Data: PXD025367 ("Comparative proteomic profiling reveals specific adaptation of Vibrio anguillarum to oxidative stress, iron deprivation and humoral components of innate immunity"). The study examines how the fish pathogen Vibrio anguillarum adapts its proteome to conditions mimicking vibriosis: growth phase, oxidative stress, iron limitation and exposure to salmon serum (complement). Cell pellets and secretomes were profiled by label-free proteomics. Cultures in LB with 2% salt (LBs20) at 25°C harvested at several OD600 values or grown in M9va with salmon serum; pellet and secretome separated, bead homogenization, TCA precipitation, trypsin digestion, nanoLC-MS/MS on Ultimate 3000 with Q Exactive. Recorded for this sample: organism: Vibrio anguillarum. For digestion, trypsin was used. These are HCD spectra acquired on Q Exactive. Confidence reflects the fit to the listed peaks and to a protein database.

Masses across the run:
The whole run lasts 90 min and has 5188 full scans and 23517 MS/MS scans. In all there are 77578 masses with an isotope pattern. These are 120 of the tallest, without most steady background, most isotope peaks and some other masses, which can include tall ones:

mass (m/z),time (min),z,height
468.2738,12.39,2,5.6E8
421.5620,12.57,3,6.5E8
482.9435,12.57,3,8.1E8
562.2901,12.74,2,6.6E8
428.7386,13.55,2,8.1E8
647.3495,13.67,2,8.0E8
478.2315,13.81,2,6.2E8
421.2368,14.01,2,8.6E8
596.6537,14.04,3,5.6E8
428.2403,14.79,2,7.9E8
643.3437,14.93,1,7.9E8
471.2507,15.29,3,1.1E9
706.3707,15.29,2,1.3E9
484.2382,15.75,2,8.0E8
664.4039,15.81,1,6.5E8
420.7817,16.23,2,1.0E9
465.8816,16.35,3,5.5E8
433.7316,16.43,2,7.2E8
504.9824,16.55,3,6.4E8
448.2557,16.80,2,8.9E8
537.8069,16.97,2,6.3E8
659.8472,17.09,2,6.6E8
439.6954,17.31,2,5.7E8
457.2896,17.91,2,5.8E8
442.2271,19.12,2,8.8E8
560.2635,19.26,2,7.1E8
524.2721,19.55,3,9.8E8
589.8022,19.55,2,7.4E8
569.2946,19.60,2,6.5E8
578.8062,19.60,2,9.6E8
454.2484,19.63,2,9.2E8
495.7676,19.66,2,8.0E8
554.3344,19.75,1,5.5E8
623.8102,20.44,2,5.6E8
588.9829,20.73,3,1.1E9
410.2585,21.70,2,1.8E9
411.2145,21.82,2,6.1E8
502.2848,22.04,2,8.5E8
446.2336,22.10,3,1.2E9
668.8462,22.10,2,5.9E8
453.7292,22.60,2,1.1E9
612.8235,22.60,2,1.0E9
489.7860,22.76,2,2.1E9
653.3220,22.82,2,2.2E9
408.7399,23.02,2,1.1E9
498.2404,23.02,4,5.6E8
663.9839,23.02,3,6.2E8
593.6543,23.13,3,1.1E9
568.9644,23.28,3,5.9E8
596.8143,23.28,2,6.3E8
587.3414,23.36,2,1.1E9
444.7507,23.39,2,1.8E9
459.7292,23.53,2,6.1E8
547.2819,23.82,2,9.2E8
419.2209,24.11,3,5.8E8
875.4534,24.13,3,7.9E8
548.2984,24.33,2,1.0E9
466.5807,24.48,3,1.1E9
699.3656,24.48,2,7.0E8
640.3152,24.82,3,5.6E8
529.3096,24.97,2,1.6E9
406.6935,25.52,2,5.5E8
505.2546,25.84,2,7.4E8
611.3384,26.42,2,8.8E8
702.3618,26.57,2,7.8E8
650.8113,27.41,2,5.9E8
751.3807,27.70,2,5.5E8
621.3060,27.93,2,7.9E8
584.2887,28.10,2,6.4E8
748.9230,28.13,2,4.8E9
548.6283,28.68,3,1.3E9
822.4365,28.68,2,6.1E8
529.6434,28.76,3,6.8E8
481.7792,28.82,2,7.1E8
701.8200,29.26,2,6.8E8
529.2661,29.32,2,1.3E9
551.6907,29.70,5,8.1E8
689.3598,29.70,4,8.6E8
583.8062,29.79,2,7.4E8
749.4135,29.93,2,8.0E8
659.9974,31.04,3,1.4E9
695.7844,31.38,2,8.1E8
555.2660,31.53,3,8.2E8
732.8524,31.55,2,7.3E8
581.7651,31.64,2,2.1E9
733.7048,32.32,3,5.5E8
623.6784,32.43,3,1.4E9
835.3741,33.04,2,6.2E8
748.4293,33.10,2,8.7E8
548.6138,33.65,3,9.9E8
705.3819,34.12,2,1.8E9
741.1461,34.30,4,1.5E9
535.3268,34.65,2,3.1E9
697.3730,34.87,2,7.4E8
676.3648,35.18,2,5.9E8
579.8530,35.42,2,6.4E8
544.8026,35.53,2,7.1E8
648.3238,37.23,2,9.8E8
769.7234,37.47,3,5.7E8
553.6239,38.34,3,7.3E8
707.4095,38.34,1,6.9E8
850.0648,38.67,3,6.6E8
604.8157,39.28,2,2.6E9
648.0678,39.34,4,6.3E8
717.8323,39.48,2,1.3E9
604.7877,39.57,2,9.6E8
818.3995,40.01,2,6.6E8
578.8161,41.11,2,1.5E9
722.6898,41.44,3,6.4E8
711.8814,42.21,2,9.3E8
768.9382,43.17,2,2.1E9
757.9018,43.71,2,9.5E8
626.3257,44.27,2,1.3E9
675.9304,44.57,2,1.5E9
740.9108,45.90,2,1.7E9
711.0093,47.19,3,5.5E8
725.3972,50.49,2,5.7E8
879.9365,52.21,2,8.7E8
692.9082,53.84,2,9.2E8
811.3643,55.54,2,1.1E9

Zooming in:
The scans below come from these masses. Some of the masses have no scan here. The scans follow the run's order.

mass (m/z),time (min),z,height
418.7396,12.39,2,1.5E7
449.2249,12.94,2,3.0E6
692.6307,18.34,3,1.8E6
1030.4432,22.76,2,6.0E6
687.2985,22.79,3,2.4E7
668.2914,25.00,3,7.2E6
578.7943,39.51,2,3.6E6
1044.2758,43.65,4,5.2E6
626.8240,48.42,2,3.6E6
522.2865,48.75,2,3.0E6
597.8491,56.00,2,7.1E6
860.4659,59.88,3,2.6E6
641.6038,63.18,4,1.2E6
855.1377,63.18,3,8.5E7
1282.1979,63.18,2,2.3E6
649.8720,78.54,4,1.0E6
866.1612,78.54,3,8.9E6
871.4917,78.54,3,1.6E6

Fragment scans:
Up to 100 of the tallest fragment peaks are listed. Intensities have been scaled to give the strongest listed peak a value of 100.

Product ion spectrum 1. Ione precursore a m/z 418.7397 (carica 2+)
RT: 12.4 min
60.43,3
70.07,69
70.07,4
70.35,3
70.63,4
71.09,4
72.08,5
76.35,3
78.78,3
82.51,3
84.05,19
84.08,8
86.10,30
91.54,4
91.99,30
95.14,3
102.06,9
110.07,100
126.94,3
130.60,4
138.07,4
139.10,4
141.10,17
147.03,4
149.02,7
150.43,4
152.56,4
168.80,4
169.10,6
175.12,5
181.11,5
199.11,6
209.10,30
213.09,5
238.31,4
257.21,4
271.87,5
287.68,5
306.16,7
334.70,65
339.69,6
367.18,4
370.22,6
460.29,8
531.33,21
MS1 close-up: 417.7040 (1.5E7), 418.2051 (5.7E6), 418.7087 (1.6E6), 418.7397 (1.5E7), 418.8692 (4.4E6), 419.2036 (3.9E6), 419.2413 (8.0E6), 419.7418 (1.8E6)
Peptide: PAHAVVSR - 95%
Peaks accounted for:
- 175.12: y1
- 460.29: y4
- 531.33: y5
- 334.70: y6++
- 370.22: y7++
- 169.10: b2
- 306.16: b3
- 141.10: a2
- 181.11: internal-AH-CO
- 209.10: internal-AH
- 70.07: immonium P
- 72.08: immonium V
- 110.07: immonium H

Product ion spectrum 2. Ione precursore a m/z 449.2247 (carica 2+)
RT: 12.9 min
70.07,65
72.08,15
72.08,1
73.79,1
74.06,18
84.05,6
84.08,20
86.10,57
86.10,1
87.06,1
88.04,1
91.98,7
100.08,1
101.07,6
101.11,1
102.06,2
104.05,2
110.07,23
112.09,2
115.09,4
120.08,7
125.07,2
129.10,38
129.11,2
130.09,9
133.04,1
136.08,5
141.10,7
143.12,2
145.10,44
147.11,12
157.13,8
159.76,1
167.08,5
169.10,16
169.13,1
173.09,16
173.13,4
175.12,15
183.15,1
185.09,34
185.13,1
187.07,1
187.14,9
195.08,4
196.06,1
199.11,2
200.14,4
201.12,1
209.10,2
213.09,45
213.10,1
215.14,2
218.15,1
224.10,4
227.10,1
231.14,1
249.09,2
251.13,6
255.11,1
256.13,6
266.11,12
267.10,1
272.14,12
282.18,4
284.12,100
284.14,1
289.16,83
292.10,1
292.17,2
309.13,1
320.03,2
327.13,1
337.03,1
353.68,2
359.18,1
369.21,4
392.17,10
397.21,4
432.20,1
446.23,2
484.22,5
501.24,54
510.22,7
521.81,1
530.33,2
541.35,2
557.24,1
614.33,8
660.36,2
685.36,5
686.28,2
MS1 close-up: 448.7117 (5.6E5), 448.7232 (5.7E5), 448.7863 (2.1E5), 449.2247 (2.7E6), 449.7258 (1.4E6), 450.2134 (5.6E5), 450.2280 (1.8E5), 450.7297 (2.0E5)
Peptide: DPAIPDNR - 95%
Peaks accounted for:
- 175.12: y1
- 289.16: y2
- 501.24: y4
- 251.13: y4++
- 614.33: y5
- 685.36: y6
- 213.09: b2
- 284.12: b3
- 397.21: b4
- 272.14: y2-NH3
- 484.22: y4-NH3
- 195.08: b2-H2O
- 266.11: b3-H2O
- 88.04: a1
- 185.09: a2
- 256.13: a3
- 369.21: a4
- 141.10: internal-PA-CO
- 157.13: internal-AI-CO
- 169.10: internal-PA
- 185.13: internal-AI
- 282.18: internal-PAI
- 327.13: internal-PDN
- 70.07: immonium P
- 86.10: immonium L/I
- 87.06: immonium N
- 112.09: immonium R-NH3

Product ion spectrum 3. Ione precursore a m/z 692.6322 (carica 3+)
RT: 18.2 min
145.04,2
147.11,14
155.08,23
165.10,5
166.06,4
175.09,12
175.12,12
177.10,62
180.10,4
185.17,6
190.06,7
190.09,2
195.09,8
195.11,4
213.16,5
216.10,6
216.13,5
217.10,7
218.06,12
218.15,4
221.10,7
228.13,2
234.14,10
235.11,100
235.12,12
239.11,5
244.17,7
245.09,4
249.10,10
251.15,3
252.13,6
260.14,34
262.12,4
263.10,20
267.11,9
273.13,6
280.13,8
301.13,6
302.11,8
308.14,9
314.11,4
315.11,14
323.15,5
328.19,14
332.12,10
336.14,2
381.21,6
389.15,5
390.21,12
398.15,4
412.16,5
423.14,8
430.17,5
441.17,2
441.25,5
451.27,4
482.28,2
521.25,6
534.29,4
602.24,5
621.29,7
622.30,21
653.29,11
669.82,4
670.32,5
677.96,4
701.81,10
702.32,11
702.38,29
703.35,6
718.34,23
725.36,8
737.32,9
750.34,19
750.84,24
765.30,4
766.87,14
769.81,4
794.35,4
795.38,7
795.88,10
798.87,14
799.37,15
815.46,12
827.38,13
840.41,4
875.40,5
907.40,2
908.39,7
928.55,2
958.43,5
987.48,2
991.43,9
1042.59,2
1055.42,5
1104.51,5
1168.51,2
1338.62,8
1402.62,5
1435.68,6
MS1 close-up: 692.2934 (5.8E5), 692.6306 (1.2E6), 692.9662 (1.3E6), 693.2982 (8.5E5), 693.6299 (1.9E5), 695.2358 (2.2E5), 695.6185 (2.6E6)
Peptide: DFC[Carbamidomethyl]GPPPHLM[Oxidation]NGDTMGGTR - 99%
Peaks accounted for:
- 175.12: y1
- 390.21: y4
- 521.25: y5
- 622.30: y6
- 737.32: y7
- 794.35: y8
- 1055.42: y10
- 653.29: y12++
- 1402.62: y13
- 701.81: y13++
- 750.34: y14++
- 798.87: y15++
- 827.38: y16++
- 907.40: y17++
- 263.10: b2
- 423.14: b3
- 991.43: y10-CH4SO
- 1104.51: y11-CH4SO
- 621.29: y12-CH4SO++
- 1338.62: y13-CH4SO
- 669.82: y13-CH4SO++
- 1435.68: y14-CH4SO
- 718.34: y14-CH4SO++
- 766.87: y15-CH4SO++
- 795.38: y16-CH4SO++
- 875.40: y17-CH4SO++
- 245.09: b2-H2O
- 769.81: b14-NH3++
- 235.11: a2
- 216.10: internal-GGT
- 252.13: internal-GPP
- 315.11: internal-C[Carbamidomethyl]GP
- 412.16: internal-C[Carbamidomethyl]GPP
- 670.32: y13-CH4SO++ M+1
- 702.32: y13++ M+1
- 750.84: y14++ M+1
- 795.88: y16-CH4SO++ M+1
- 799.37: y15++ M+1

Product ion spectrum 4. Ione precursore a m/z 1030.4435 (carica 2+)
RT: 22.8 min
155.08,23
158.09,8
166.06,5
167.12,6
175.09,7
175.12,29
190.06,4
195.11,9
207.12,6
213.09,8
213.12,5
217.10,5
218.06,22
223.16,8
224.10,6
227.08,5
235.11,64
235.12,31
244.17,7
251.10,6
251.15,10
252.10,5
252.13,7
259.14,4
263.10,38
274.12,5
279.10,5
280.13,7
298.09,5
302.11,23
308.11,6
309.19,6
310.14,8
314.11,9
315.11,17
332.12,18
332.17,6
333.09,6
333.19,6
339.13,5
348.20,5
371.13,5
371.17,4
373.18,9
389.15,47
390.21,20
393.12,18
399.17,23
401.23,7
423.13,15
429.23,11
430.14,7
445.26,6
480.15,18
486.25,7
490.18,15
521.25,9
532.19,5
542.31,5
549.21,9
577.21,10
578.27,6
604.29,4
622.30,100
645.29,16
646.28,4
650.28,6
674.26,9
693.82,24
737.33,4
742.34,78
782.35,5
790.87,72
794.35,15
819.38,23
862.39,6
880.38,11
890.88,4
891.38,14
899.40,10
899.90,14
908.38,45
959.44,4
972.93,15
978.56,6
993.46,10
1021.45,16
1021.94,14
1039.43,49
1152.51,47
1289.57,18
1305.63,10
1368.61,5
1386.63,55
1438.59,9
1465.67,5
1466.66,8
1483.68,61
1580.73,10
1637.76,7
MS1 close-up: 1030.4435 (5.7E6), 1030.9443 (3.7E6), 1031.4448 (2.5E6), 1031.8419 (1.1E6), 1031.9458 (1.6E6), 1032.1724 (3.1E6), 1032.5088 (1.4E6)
Relative to scan 3, this peptide measures about 16.00 Da lighter. Recurring here: that scan's b2, b3, y1, y4, y5, y6, y7 and y8. Moved by the same mass, divided by the ion's charge: that scan's y10 to 1039.43, y12++ to 645.29, y13 to 1386.63, y13++ to 693.82, y14++ to 742.34.
Peptide: DFC[Carbamidomethyl]GPPPHLMNGDTMGGTR - 99%
Peaks accounted for:
- 175.12: y1
- 333.19: y3
- 390.21: y4
- 521.25: y5
- 622.30: y6
- 737.33: y7
- 794.35: y8
- 1039.43: y10
- 1289.57: y12
- 645.29: y12++
- 1386.63: y13
- 693.82: y13++
- 1483.68: y14
- 742.34: y14++
- 1580.73: y15
- 790.87: y15++
- 1637.76: y16
- 819.38: y16++
- 899.40: y17++
- 972.93: y18++
- 263.10: b2
- 423.13: b3
- 480.15: b4
- 577.21: b5
- 674.26: b6
- 908.38: b8
- 1021.45: b9
- 1438.59: b13
- 158.09: y1-NH3
- 259.14: y2-NH3
- 373.18: y4-NH3
- 604.29: y6-H2O
- 1368.61: y13-H2O
- 1465.67: y14-H2O
- 1466.66: y14-NH3
- 782.35: y15-NH3++
- 890.88: y17-NH3++
- 235.11: a2
- 549.21: a5
- 880.38: a8
- 993.46: a9
- 1021.94: precursor-NH3++
- 155.08: internal-GP
- 167.12: internal-PP-CO
- 190.06: internal-C[Carbamidomethyl]G-CO
- 195.11: internal-PP
- 207.12: internal-PH-CO
- 218.06: internal-C[Carbamidomethyl]G
- 223.16: internal-HL-CO
- 235.12: internal-PH
- 251.15: internal-HL
- 252.13: internal-GPP
- 308.11: internal-FC[Carbamidomethyl]
- 315.11: internal-C[Carbamidomethyl]GP
- 332.17: internal-PPH
- 348.20: internal-PHL
- 429.23: internal-PPPH
- 445.26: internal-PPHL
- 542.31: internal-PPPHL
- 899.90: y17++ M+1

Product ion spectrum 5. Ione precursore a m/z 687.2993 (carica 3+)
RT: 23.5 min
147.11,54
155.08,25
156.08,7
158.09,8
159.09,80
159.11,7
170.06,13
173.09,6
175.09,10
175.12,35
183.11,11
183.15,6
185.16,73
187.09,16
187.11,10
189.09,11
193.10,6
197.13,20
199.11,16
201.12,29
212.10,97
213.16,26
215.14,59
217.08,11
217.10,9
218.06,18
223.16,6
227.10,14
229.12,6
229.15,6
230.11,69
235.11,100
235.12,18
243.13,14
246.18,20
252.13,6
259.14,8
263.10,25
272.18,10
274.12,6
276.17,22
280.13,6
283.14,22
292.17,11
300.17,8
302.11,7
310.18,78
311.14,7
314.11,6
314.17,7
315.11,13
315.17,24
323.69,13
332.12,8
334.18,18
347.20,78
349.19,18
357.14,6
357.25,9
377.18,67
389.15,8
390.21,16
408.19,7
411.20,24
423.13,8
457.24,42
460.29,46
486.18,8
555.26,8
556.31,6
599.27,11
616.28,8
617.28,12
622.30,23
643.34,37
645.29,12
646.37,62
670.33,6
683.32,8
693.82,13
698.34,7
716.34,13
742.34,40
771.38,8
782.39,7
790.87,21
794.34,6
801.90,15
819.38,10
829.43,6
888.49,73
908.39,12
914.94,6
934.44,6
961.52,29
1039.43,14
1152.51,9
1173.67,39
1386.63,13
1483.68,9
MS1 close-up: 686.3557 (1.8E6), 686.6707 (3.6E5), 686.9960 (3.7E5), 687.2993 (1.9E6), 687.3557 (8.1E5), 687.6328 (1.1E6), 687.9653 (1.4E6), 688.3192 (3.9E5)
Same neutral mass as scan 4, in a different charge state. Shared peaks include that scan's y10, y12++, y13, y13++, y14, y14++, y15++ and y16++.
Peptide: DFC[Carbamidomethyl]GPPPHLMNGDTMGGTR - 99%
Peaks accounted for:
- 175.12: y1
- 276.17: y2
- 390.21: y4
- 622.30: y6
- 794.34: y8
- 908.39: y9
- 1039.43: y10
- 645.29: y12++
- 1386.63: y13
- 693.82: y13++
- 1483.68: y14
- 742.34: y14++
- 790.87: y15++
- 819.38: y16++
- 263.10: b2
- 423.13: b3
- 158.09: y1-NH3
- 259.14: y2-NH3
- 315.17: y3-H2O
- 235.11: a2
- 252.13: internal-GPP
- 292.17: internal-PPP
- 315.11: internal-C[Carbamidomethyl]GP
- 349.19: internal-GPPP

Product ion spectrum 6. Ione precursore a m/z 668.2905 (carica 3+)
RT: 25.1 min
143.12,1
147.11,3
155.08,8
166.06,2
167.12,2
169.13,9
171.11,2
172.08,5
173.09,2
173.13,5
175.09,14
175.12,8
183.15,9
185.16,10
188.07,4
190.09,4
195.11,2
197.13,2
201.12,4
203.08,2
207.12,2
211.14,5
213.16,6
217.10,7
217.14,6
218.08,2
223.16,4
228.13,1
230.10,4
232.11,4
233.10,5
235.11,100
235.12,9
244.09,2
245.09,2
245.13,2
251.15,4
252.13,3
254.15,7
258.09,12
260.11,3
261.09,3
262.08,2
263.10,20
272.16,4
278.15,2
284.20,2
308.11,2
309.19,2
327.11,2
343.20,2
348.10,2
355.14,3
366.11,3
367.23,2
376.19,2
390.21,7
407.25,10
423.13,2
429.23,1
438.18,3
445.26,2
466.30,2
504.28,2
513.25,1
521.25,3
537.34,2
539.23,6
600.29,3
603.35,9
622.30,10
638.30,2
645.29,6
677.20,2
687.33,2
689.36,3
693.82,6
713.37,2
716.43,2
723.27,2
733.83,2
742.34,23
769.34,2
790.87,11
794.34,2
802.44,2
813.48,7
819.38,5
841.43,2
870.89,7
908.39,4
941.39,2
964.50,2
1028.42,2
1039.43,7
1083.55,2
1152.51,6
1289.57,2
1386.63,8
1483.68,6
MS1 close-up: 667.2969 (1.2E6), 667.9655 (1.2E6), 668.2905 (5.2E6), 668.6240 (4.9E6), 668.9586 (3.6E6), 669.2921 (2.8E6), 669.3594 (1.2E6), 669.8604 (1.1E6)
Against scan 4, this peptide measures about 57.02 Da lighter. The peaks in common include scan 4's y12, y12++, y13, y13++, y14, y14++, y15++ and y16++. Moved by the same mass, divided by the ion's charge: scan 4's b3 to 366.11, b4 to 423.13, y17++ to 870.89.
Peptide: DFCGPPPHLMNGDTMGGTR - 99%
Peaks accounted for:
- 175.12: y1
- 390.21: y4
- 521.25: y5
- 622.30: y6
- 908.39: y9
- 1039.43: y10
- 1152.51: y11
- 1289.57: y12
- 645.29: y12++
- 1386.63: y13
- 693.82: y13++
- 1483.68: y14
- 742.34: y14++
- 790.87: y15++
- 819.38: y16++
- 870.89: y17++
- 263.10: b2
- 366.11: b3
- 423.13: b4
- 733.83: y14-NH3++
- 245.09: b2-H2O
- 348.10: b3-H2O
- 539.23: b10-H2O++
- 235.11: a2
- 155.08: internal-GP
- 167.12: internal-PP-CO
- 195.11: internal-PP
- 207.12: internal-PH-CO
- 217.14: internal-LM-CO
- 223.16: internal-HL-CO
- 233.10: internal-TM
- 235.12: internal-PH
- 245.13: internal-LM
- 251.15: internal-HL
- 252.13: internal-GPP
- 258.09: internal-CGP
- 308.11: internal-FCG
- 355.14: internal-CGPP
- 429.23: internal-PPPH
- 445.26: internal-PPHL

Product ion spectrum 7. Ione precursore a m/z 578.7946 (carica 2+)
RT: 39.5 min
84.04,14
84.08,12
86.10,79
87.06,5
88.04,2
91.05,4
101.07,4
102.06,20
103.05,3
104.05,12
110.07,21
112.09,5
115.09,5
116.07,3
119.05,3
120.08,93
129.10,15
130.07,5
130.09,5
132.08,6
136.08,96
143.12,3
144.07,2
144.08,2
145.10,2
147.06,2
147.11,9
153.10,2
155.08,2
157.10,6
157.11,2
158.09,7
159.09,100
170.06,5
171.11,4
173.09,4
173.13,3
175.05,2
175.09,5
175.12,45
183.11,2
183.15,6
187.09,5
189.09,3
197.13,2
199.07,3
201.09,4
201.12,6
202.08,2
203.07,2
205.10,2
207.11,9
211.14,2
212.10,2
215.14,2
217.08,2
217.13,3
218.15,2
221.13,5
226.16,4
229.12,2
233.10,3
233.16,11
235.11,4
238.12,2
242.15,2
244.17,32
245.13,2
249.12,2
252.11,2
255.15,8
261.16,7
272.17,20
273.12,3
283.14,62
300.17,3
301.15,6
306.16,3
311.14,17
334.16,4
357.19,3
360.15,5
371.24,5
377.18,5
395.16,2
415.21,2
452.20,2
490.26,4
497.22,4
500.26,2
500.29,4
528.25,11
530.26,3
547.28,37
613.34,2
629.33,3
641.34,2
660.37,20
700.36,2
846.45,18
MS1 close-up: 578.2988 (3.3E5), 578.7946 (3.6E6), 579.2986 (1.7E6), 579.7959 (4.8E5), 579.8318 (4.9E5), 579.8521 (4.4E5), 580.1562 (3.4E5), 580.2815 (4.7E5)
Peptide: YFWIGLSDR - 99%
Peaks accounted for:
- 175.12: y1
- 377.18: y3
- 490.26: y4
- 547.28: y5
- 660.37: y6
- 846.45: y7
- 311.14: b2
- 497.22: b3
- 157.11: y1-H2O
- 158.09: y1-NH3
- 273.12: y2-NH3
- 360.15: y3-NH3
- 530.26: y5-NH3
- 415.21: y7-NH3++
- 283.14: a2
- 143.12: internal-IG-CO
- 171.11: internal-IG
- 173.13: internal-LS-CO
- 183.11: internal-LS-H2O
- 201.12: internal-LS
- 203.07: internal-SD
- 272.17: internal-WI-CO
- 300.17: internal-WI
- 306.16: internal-FW-CO
- 334.16: internal-FW
- 357.19: internal-WIG
- 86.10: immonium L/I
- 88.04: immonium D
- 112.09: immonium R-NH3
- 120.08: immonium F
- 136.08: immonium Y
- 159.09: immonium W

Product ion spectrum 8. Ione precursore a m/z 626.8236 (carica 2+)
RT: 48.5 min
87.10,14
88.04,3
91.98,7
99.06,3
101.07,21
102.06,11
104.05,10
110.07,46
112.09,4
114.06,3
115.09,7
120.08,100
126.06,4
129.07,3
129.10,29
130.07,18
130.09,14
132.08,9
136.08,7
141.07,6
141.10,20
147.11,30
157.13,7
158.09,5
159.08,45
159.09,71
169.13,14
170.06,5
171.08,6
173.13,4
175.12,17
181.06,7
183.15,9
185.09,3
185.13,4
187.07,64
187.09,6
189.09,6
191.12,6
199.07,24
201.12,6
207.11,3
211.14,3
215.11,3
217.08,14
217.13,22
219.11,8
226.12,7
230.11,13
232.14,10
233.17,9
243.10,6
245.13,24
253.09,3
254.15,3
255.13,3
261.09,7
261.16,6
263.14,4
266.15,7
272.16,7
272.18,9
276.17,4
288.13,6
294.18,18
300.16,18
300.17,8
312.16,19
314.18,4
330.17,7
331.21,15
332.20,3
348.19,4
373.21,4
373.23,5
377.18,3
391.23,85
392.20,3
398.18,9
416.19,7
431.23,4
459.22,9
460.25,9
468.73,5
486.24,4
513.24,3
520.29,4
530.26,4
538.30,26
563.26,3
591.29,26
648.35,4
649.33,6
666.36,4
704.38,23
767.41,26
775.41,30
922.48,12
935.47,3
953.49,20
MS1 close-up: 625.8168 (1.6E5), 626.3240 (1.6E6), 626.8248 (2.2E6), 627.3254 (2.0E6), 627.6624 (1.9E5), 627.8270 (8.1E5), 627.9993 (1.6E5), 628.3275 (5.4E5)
Peptide: DAIWTQFPFK - 99%
Peaks accounted for:
- 147.11: y1
- 294.18: y2
- 391.23: y3
- 538.30: y4
- 666.36: y5
- 767.41: y6
- 953.49: y7
- 187.07: b2
- 300.16: b3
- 486.24: b4
- 129.10: y1-H2O
- 130.09: y1-NH3
- 276.17: y2-H2O
- 520.29: y4-H2O
- 649.33: y5-NH3
- 935.47: y7-H2O
- 468.73: y7-NH3++
- 88.04: a1
- 159.08: a2
- 272.16: a3
- 157.13: internal-AI-CO
- 185.13: internal-AI
- 217.13: internal-FP-CO
- 230.11: internal-TQ
- 245.13: internal-FP
- 272.18: internal-IW-CO
- 288.13: internal-WT
- 300.17: internal-IW
- 377.18: internal-TQF
- 392.20: internal-FPF
- 398.18: internal-WTQ-H2O
- 416.19: internal-WTQ
- 563.26: internal-WTQF
- 101.07: immonium Q
- 120.08: immonium F
- 159.09: immonium W

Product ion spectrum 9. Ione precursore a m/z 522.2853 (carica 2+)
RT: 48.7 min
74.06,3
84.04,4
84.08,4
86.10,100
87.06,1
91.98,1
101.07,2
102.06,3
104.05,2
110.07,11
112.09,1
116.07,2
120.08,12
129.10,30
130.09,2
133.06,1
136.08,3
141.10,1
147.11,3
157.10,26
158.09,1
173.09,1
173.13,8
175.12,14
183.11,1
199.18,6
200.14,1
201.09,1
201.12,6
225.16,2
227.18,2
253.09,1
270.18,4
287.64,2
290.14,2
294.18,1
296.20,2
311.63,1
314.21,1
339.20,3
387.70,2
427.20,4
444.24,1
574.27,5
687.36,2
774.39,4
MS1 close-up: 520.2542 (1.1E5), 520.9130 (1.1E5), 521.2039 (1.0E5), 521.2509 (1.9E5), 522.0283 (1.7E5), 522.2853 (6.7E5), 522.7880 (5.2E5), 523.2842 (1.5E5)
Peptide: [Carbamyl]-LLSLFHDR - 90%
Peaks accounted for:
- 175.12: y1
- 290.14: y2
- 427.20: y3
- 574.27: y4
- 287.64: y4++
- 687.36: y5
- 774.39: y6
- 387.70: y6++
- 444.24: y7++
- 157.10: b1
- 270.18: b2
- 158.09: y1-NH3
- 339.20: b3-H2O
- 129.10: a1
- 173.13: internal-LS-CO
- 183.11: internal-LS-H2O
- 201.12: internal-LS
- 253.09: internal-HD
- 296.20: internal-LSL-H2O
- 314.21: internal-LSL
- 86.10: immonium L/I
- 110.07: immonium H
- 112.09: immonium R-NH3
- 120.08: immonium F

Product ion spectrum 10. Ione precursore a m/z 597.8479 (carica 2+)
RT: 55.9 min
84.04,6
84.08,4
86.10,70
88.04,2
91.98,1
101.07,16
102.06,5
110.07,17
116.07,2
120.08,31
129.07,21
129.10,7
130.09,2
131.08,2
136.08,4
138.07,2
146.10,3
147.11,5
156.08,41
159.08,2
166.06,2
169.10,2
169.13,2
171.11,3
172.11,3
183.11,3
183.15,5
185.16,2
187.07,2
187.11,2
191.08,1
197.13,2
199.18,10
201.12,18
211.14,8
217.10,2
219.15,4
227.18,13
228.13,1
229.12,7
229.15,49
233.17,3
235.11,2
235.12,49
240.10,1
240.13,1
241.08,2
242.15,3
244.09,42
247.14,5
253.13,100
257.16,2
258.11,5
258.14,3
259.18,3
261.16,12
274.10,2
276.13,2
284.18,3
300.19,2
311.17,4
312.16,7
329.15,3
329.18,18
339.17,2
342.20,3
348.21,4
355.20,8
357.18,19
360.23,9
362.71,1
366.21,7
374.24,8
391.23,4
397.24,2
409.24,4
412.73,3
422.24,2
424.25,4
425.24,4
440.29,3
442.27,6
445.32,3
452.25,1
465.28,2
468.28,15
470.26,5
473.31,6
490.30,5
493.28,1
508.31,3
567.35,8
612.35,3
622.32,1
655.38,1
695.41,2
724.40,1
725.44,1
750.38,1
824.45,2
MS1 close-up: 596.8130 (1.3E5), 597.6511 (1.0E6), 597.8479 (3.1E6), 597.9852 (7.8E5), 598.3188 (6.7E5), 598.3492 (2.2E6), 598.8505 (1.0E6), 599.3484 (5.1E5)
Peptide: GADILIFVIPH - 99%
Peaks accounted for:
- 156.08: y1
- 253.13: y2
- 366.21: y3
- 465.28: y4
- 612.35: y5
- 725.44: y6
- 129.07: b2
- 244.09: b3
- 357.18: b4
- 470.26: b5
- 138.07: y1-H2O
- 235.12: y2-H2O
- 339.17: b4-H2O
- 452.25: b5-H2O
- 101.07: a2
- 329.18: a4
- 442.27: a5
- 159.08: internal-AD-CO
- 183.15: internal-IP-CO
- 187.07: internal-AD
- 199.18: internal-IL-CO
- 201.12: internal-DI-CO
- 211.14: internal-IP
- 219.15: internal-FV-CO
- 227.18: internal-IL
- 229.12: internal-DI
- 233.17: internal-IF-CO
- 247.14: internal-FV
- 261.16: internal-IF
- 342.20: internal-DIL
- 360.23: internal-IFV
- 374.24: internal-LIF
- 473.31: internal-LIFV
- 86.10: immonium L/I
- 88.04: immonium D
- 110.07: immonium H
- 120.08: immonium F

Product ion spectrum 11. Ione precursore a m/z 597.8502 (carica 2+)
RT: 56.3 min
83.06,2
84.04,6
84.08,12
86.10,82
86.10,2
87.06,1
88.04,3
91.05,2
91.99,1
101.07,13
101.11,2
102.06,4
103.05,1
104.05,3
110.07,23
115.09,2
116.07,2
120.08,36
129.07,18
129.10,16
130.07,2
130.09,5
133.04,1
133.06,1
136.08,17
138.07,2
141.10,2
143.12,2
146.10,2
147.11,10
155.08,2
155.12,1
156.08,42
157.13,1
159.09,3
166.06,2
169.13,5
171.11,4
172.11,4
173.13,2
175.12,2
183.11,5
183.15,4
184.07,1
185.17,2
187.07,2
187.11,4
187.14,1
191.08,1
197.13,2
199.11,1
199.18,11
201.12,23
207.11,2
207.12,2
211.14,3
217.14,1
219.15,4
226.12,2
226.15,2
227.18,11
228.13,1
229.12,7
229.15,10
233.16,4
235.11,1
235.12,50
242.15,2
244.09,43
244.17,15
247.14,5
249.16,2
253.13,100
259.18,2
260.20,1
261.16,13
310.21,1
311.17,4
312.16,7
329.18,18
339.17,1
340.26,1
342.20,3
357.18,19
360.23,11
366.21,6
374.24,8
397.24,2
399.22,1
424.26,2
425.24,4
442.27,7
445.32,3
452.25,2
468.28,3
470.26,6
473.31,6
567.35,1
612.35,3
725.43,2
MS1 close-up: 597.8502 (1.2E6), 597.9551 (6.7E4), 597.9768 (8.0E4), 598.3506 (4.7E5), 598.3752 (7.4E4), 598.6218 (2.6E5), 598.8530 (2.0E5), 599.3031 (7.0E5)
Same precursor as scan 10 and at about the same time. Shared peaks include that scan's b3, b4, b5, y1, y2, y3, y5 and y6.
Peptide: GADILIFVIPH - 99%
Peaks accounted for:
- 156.08: y1
- 253.13: y2
- 366.21: y3
- 612.35: y5
- 725.43: y6
- 129.07: b2
- 244.09: b3
- 357.18: b4
- 470.26: b5
- 138.07: y1-H2O
- 235.12: y2-H2O
- 339.17: b4-H2O
- 452.25: b5-H2O
- 101.07: a2
- 329.18: a4
- 442.27: a5
- 183.15: internal-IP-CO
- 187.07: internal-AD
- 199.18: internal-IL-CO
- 201.12: internal-DI-CO
- 211.14: internal-IP
- 219.15: internal-FV-CO
- 227.18: internal-IL
- 229.12: internal-DI
- 233.16: internal-IF-CO
- 247.14: internal-FV
- 261.16: internal-IF
- 310.21: internal-VIP
- 340.26: internal-ILI
- 342.20: internal-DIL
- 360.23: internal-IFV
- 374.24: internal-LIF
- 473.31: internal-LIFV
- 86.10: immonium L/I
- 88.04: immonium D
- 110.07: immonium H
- 120.08: immonium F

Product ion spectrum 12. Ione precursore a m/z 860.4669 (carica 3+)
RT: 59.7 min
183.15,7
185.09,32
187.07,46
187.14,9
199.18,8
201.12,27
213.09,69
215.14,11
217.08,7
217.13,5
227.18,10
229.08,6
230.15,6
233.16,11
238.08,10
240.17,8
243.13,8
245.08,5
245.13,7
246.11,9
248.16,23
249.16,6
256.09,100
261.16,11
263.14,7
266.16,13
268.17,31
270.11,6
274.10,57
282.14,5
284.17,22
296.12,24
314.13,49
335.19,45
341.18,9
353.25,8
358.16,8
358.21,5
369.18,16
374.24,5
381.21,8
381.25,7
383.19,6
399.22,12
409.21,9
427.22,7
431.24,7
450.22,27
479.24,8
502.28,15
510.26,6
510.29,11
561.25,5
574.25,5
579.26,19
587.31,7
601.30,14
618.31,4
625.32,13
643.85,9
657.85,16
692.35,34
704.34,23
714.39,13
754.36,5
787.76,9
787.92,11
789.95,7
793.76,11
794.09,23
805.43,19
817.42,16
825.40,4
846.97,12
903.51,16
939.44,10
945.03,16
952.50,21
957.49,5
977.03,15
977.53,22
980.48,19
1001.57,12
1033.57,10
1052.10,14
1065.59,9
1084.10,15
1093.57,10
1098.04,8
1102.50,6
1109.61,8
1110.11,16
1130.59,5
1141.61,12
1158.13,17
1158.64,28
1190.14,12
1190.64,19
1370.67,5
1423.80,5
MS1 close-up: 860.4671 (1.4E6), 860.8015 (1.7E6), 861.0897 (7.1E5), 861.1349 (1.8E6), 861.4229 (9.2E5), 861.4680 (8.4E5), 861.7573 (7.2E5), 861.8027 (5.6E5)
Peptide: SLPDTIM[Oxidation]LNRPFLLFILEDSTK - 99%
Peaks accounted for:
- 248.16: y2
- 335.19: y3
- 450.22: y4
- 579.26: y5
- 692.35: y6
- 805.43: y7
- 952.50: y8
- 1065.59: y9
- 789.95: y13++
- 846.97: y14++
- 903.51: y15++
- 977.03: y16++
- 1033.57: y17++
- 1084.10: y18++
- 1141.61: y19++
- 1190.14: y20++
- 793.76: y20+++
- 201.12: b2
- 230.15: y2-H2O
- 561.25: y5-H2O
- 945.03: y16-CH4SO++
- 1001.57: y17-CH4SO++
- 1052.10: y18-CH4SO++
- 1109.61: y19-CH4SO++
- 1158.13: y20-CH4SO++
- 296.12: internal-PDT-H2O
- 314.13: internal-PDT
- 358.16: internal-LED
- 358.21: internal-PFL
- 374.24: internal-FLL
- 427.22: internal-LPDT
- 574.25: internal-PDTIM[Oxidation]
- 794.09: y20+++ M+1
- 977.53: y16++ M+1
- 1110.11: y19-CH4SO++ M+1
- 1158.64: y20-CH4SO++ M+1
- 1190.64: y20++ M+1

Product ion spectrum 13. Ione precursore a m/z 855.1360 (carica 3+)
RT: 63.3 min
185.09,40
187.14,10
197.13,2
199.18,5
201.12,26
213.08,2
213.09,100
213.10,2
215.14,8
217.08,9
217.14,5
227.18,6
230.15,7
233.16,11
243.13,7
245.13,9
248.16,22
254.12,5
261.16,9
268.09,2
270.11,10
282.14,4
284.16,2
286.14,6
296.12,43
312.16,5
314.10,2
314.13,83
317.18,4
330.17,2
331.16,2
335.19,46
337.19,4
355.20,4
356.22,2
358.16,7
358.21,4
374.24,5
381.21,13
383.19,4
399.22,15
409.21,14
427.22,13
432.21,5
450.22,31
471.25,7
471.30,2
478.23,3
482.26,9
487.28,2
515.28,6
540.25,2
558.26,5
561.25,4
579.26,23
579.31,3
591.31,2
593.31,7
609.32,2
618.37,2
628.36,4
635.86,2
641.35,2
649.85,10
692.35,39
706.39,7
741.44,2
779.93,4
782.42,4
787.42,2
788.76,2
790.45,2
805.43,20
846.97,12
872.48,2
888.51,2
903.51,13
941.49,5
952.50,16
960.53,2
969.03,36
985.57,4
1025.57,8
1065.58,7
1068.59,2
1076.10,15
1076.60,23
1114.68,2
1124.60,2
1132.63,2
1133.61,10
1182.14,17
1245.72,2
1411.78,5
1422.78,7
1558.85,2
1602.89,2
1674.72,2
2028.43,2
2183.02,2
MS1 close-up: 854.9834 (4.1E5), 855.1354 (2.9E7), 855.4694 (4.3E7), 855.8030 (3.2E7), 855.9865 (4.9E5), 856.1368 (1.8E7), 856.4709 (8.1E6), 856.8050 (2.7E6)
Relative to scan 12, the neutral mass is about 15.99 Da lighter. Recurring here: that scan's y4, y5, y6, y7, y8, y9, y14++ and y15++. Moved by the same mass, divided by the ion's charge: scan 12's y16++ to 969.03, y17++ to 1025.57, y18++ to 1076.10, y19++ to 1133.61, y20++ to 1182.14.
Peptide: SLPDTIMLNRPFLLFILEDSTK - 99%
Peaks accounted for:
- 248.16: y2
- 335.19: y3
- 450.22: y4
- 579.26: y5
- 692.35: y6
- 805.43: y7
- 952.50: y8
- 1065.58: y9
- 1422.78: y12
- 846.97: y14++
- 903.51: y15++
- 969.03: y16++
- 1025.57: y17++
- 1076.10: y18++
- 1133.61: y19++
- 1182.14: y20++
- 201.12: b2
- 230.15: y2-H2O
- 317.18: y3-H2O
- 432.21: y4-H2O
- 561.25: y5-H2O
- 787.42: y7-H2O
- 1124.60: y19-H2O++
- 609.32: b6-H2O
- 296.12: internal-PDT-H2O
- 312.16: internal-DTI-H2O
- 314.13: internal-PDT
- 330.17: internal-DTI
- 356.22: internal-ILE
- 358.16: internal-LED
- 358.21: internal-IML
- 374.24: internal-FLL
- 427.22: internal-LPDT
- 471.25: internal-ILED
- 471.30: internal-PFLL
- 515.28: internal-MLNR
- 558.26: internal-PDTIM
- 618.37: internal-PFLLF
- 1076.60: y18++ M+1

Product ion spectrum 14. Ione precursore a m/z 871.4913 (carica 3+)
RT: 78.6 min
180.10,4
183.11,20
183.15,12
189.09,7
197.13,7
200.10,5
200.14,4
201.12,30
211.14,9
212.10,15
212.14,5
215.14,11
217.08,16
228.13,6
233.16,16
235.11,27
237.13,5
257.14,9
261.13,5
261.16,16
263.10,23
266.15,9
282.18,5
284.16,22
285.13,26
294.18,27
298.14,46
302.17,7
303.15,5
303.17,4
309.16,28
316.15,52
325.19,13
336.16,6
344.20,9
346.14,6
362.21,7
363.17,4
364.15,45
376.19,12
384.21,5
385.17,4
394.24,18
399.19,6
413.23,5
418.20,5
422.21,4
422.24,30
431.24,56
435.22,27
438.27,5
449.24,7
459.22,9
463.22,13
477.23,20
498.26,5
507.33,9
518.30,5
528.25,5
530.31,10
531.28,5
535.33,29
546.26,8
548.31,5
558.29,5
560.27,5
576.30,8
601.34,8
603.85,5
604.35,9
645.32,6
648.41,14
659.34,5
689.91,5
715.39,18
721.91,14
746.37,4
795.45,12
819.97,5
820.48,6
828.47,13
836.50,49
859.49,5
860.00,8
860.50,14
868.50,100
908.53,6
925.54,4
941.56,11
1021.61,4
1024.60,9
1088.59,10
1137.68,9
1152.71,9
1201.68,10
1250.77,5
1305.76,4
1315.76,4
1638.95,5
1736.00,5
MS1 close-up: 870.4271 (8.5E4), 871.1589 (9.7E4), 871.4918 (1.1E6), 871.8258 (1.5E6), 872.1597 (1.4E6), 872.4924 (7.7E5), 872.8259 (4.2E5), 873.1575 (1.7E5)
Peptide: VTDFLTSLPPNLLLM[Oxidation]LINAVHFK - 99%
Peaks accounted for:
- 294.18: y2
- 431.24: y3
- 530.31: y4
- 601.34: y5
- 715.39: y6
- 828.47: y7
- 941.56: y8
- 1088.59: y9
- 1201.68: y10
- 1638.95: y14
- 819.97: y14++
- 1736.00: y15
- 868.50: y15++
- 201.12: b2
- 316.15: b3
- 463.22: b4
- 576.30: b5
- 413.23: y3-H2O
- 1024.60: y9-CH4SO
- 1137.68: y10-CH4SO
- 1250.77: y11-CH4SO
- 836.50: y15-CH4SO++
- 183.11: b2-H2O
- 298.14: b3-H2O
- 558.29: b5-H2O
- 659.34: b6-H2O
- 746.37: b7-H2O
- 435.22: a4
- 548.31: a5
- 284.16: internal-LTS-H2O
- 302.17: internal-LTS
- 309.16: internal-PPN
- 325.19: internal-PNL
- 344.20: internal-FLT-H2O
- 346.14: internal-TDF-H2O
- 362.21: internal-FLT
- 364.15: internal-TDF
- 376.19: internal-DFL
- 422.21: internal-NAVH
- 422.24: internal-LPPN
- 438.27: internal-PNLL
- 449.24: internal-FLTS
- 477.23: internal-TDFL
- 535.33: internal-PPNLL
- 648.41: internal-PPNLLL
- 820.48: y14++ M+1

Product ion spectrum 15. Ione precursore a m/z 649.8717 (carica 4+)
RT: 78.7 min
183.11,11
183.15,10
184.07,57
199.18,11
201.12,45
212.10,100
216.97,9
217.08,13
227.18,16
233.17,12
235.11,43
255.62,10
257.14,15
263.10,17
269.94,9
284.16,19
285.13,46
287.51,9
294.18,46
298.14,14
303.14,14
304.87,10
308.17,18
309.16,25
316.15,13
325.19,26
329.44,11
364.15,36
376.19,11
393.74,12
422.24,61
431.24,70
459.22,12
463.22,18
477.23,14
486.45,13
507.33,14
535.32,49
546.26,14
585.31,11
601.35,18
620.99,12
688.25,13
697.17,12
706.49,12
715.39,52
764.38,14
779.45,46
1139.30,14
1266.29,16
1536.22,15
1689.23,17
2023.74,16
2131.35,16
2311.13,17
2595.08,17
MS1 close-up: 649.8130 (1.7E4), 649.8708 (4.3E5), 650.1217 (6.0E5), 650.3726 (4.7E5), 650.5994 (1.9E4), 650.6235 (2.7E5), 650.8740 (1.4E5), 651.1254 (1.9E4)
Relative to scan 14, this peptide measures about 15.99 Da lighter. Recurring here: scan 14's b2, b3, b4, y2, y3, y5 and y6.
Peptide: VTDFLTSLPPNLLLMLINAVHFK - 90%
Peaks accounted for:
- 294.18: y2
- 431.24: y3
- 601.35: y5
- 715.39: y6
- 201.12: b2
- 316.15: b3
- 463.22: b4
- 764.38: b7
- 183.11: b2-H2O
- 298.14: b3-H2O
- 308.17: internal-AVH
- 309.16: internal-PPN
- 325.19: internal-PNL
- 364.15: internal-TDF
- 376.19: internal-DFL
- 422.24: internal-LPPN
- 477.23: internal-TDFL
- 535.32: internal-PPNLL

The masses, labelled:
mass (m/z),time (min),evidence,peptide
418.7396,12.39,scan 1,PAHAVVSR
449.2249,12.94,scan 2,DPAIPDNR
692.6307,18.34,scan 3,DFC[Carbamidomethyl]GPPPHLM[Oxidation]NGDTMGGTR
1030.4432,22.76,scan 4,DFC[Carbamidomethyl]GPPPHLMNGDTMGGTR
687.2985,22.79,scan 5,DFC[Carbamidomethyl]GPPPHLMNGDTMGGTR
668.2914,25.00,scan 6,DFCGPPPHLMNGDTMGGTR
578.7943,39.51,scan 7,YFWIGLSDR
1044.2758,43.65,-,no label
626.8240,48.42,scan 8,DAIWTQFPFK
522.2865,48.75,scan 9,[Carbamyl]-LLSLFHDR
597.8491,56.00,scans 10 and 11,GADILIFVIPH
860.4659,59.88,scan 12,SLPDTIM[Oxidation]LNRPFLLFILEDSTK
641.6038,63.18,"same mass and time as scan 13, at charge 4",SLPDTIMLNRPFLLFILEDSTK
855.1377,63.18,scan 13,SLPDTIMLNRPFLLFILEDSTK
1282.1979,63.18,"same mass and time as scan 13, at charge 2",SLPDTIMLNRPFLLFILEDSTK
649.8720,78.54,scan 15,VTDFLTSLPPNLLLMLINAVHFK
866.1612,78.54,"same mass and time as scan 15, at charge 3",VTDFLTSLPPNLLLMLINAVHFK
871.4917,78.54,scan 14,VTDFLTSLPPNLLLM[Oxidation]LINAVHFK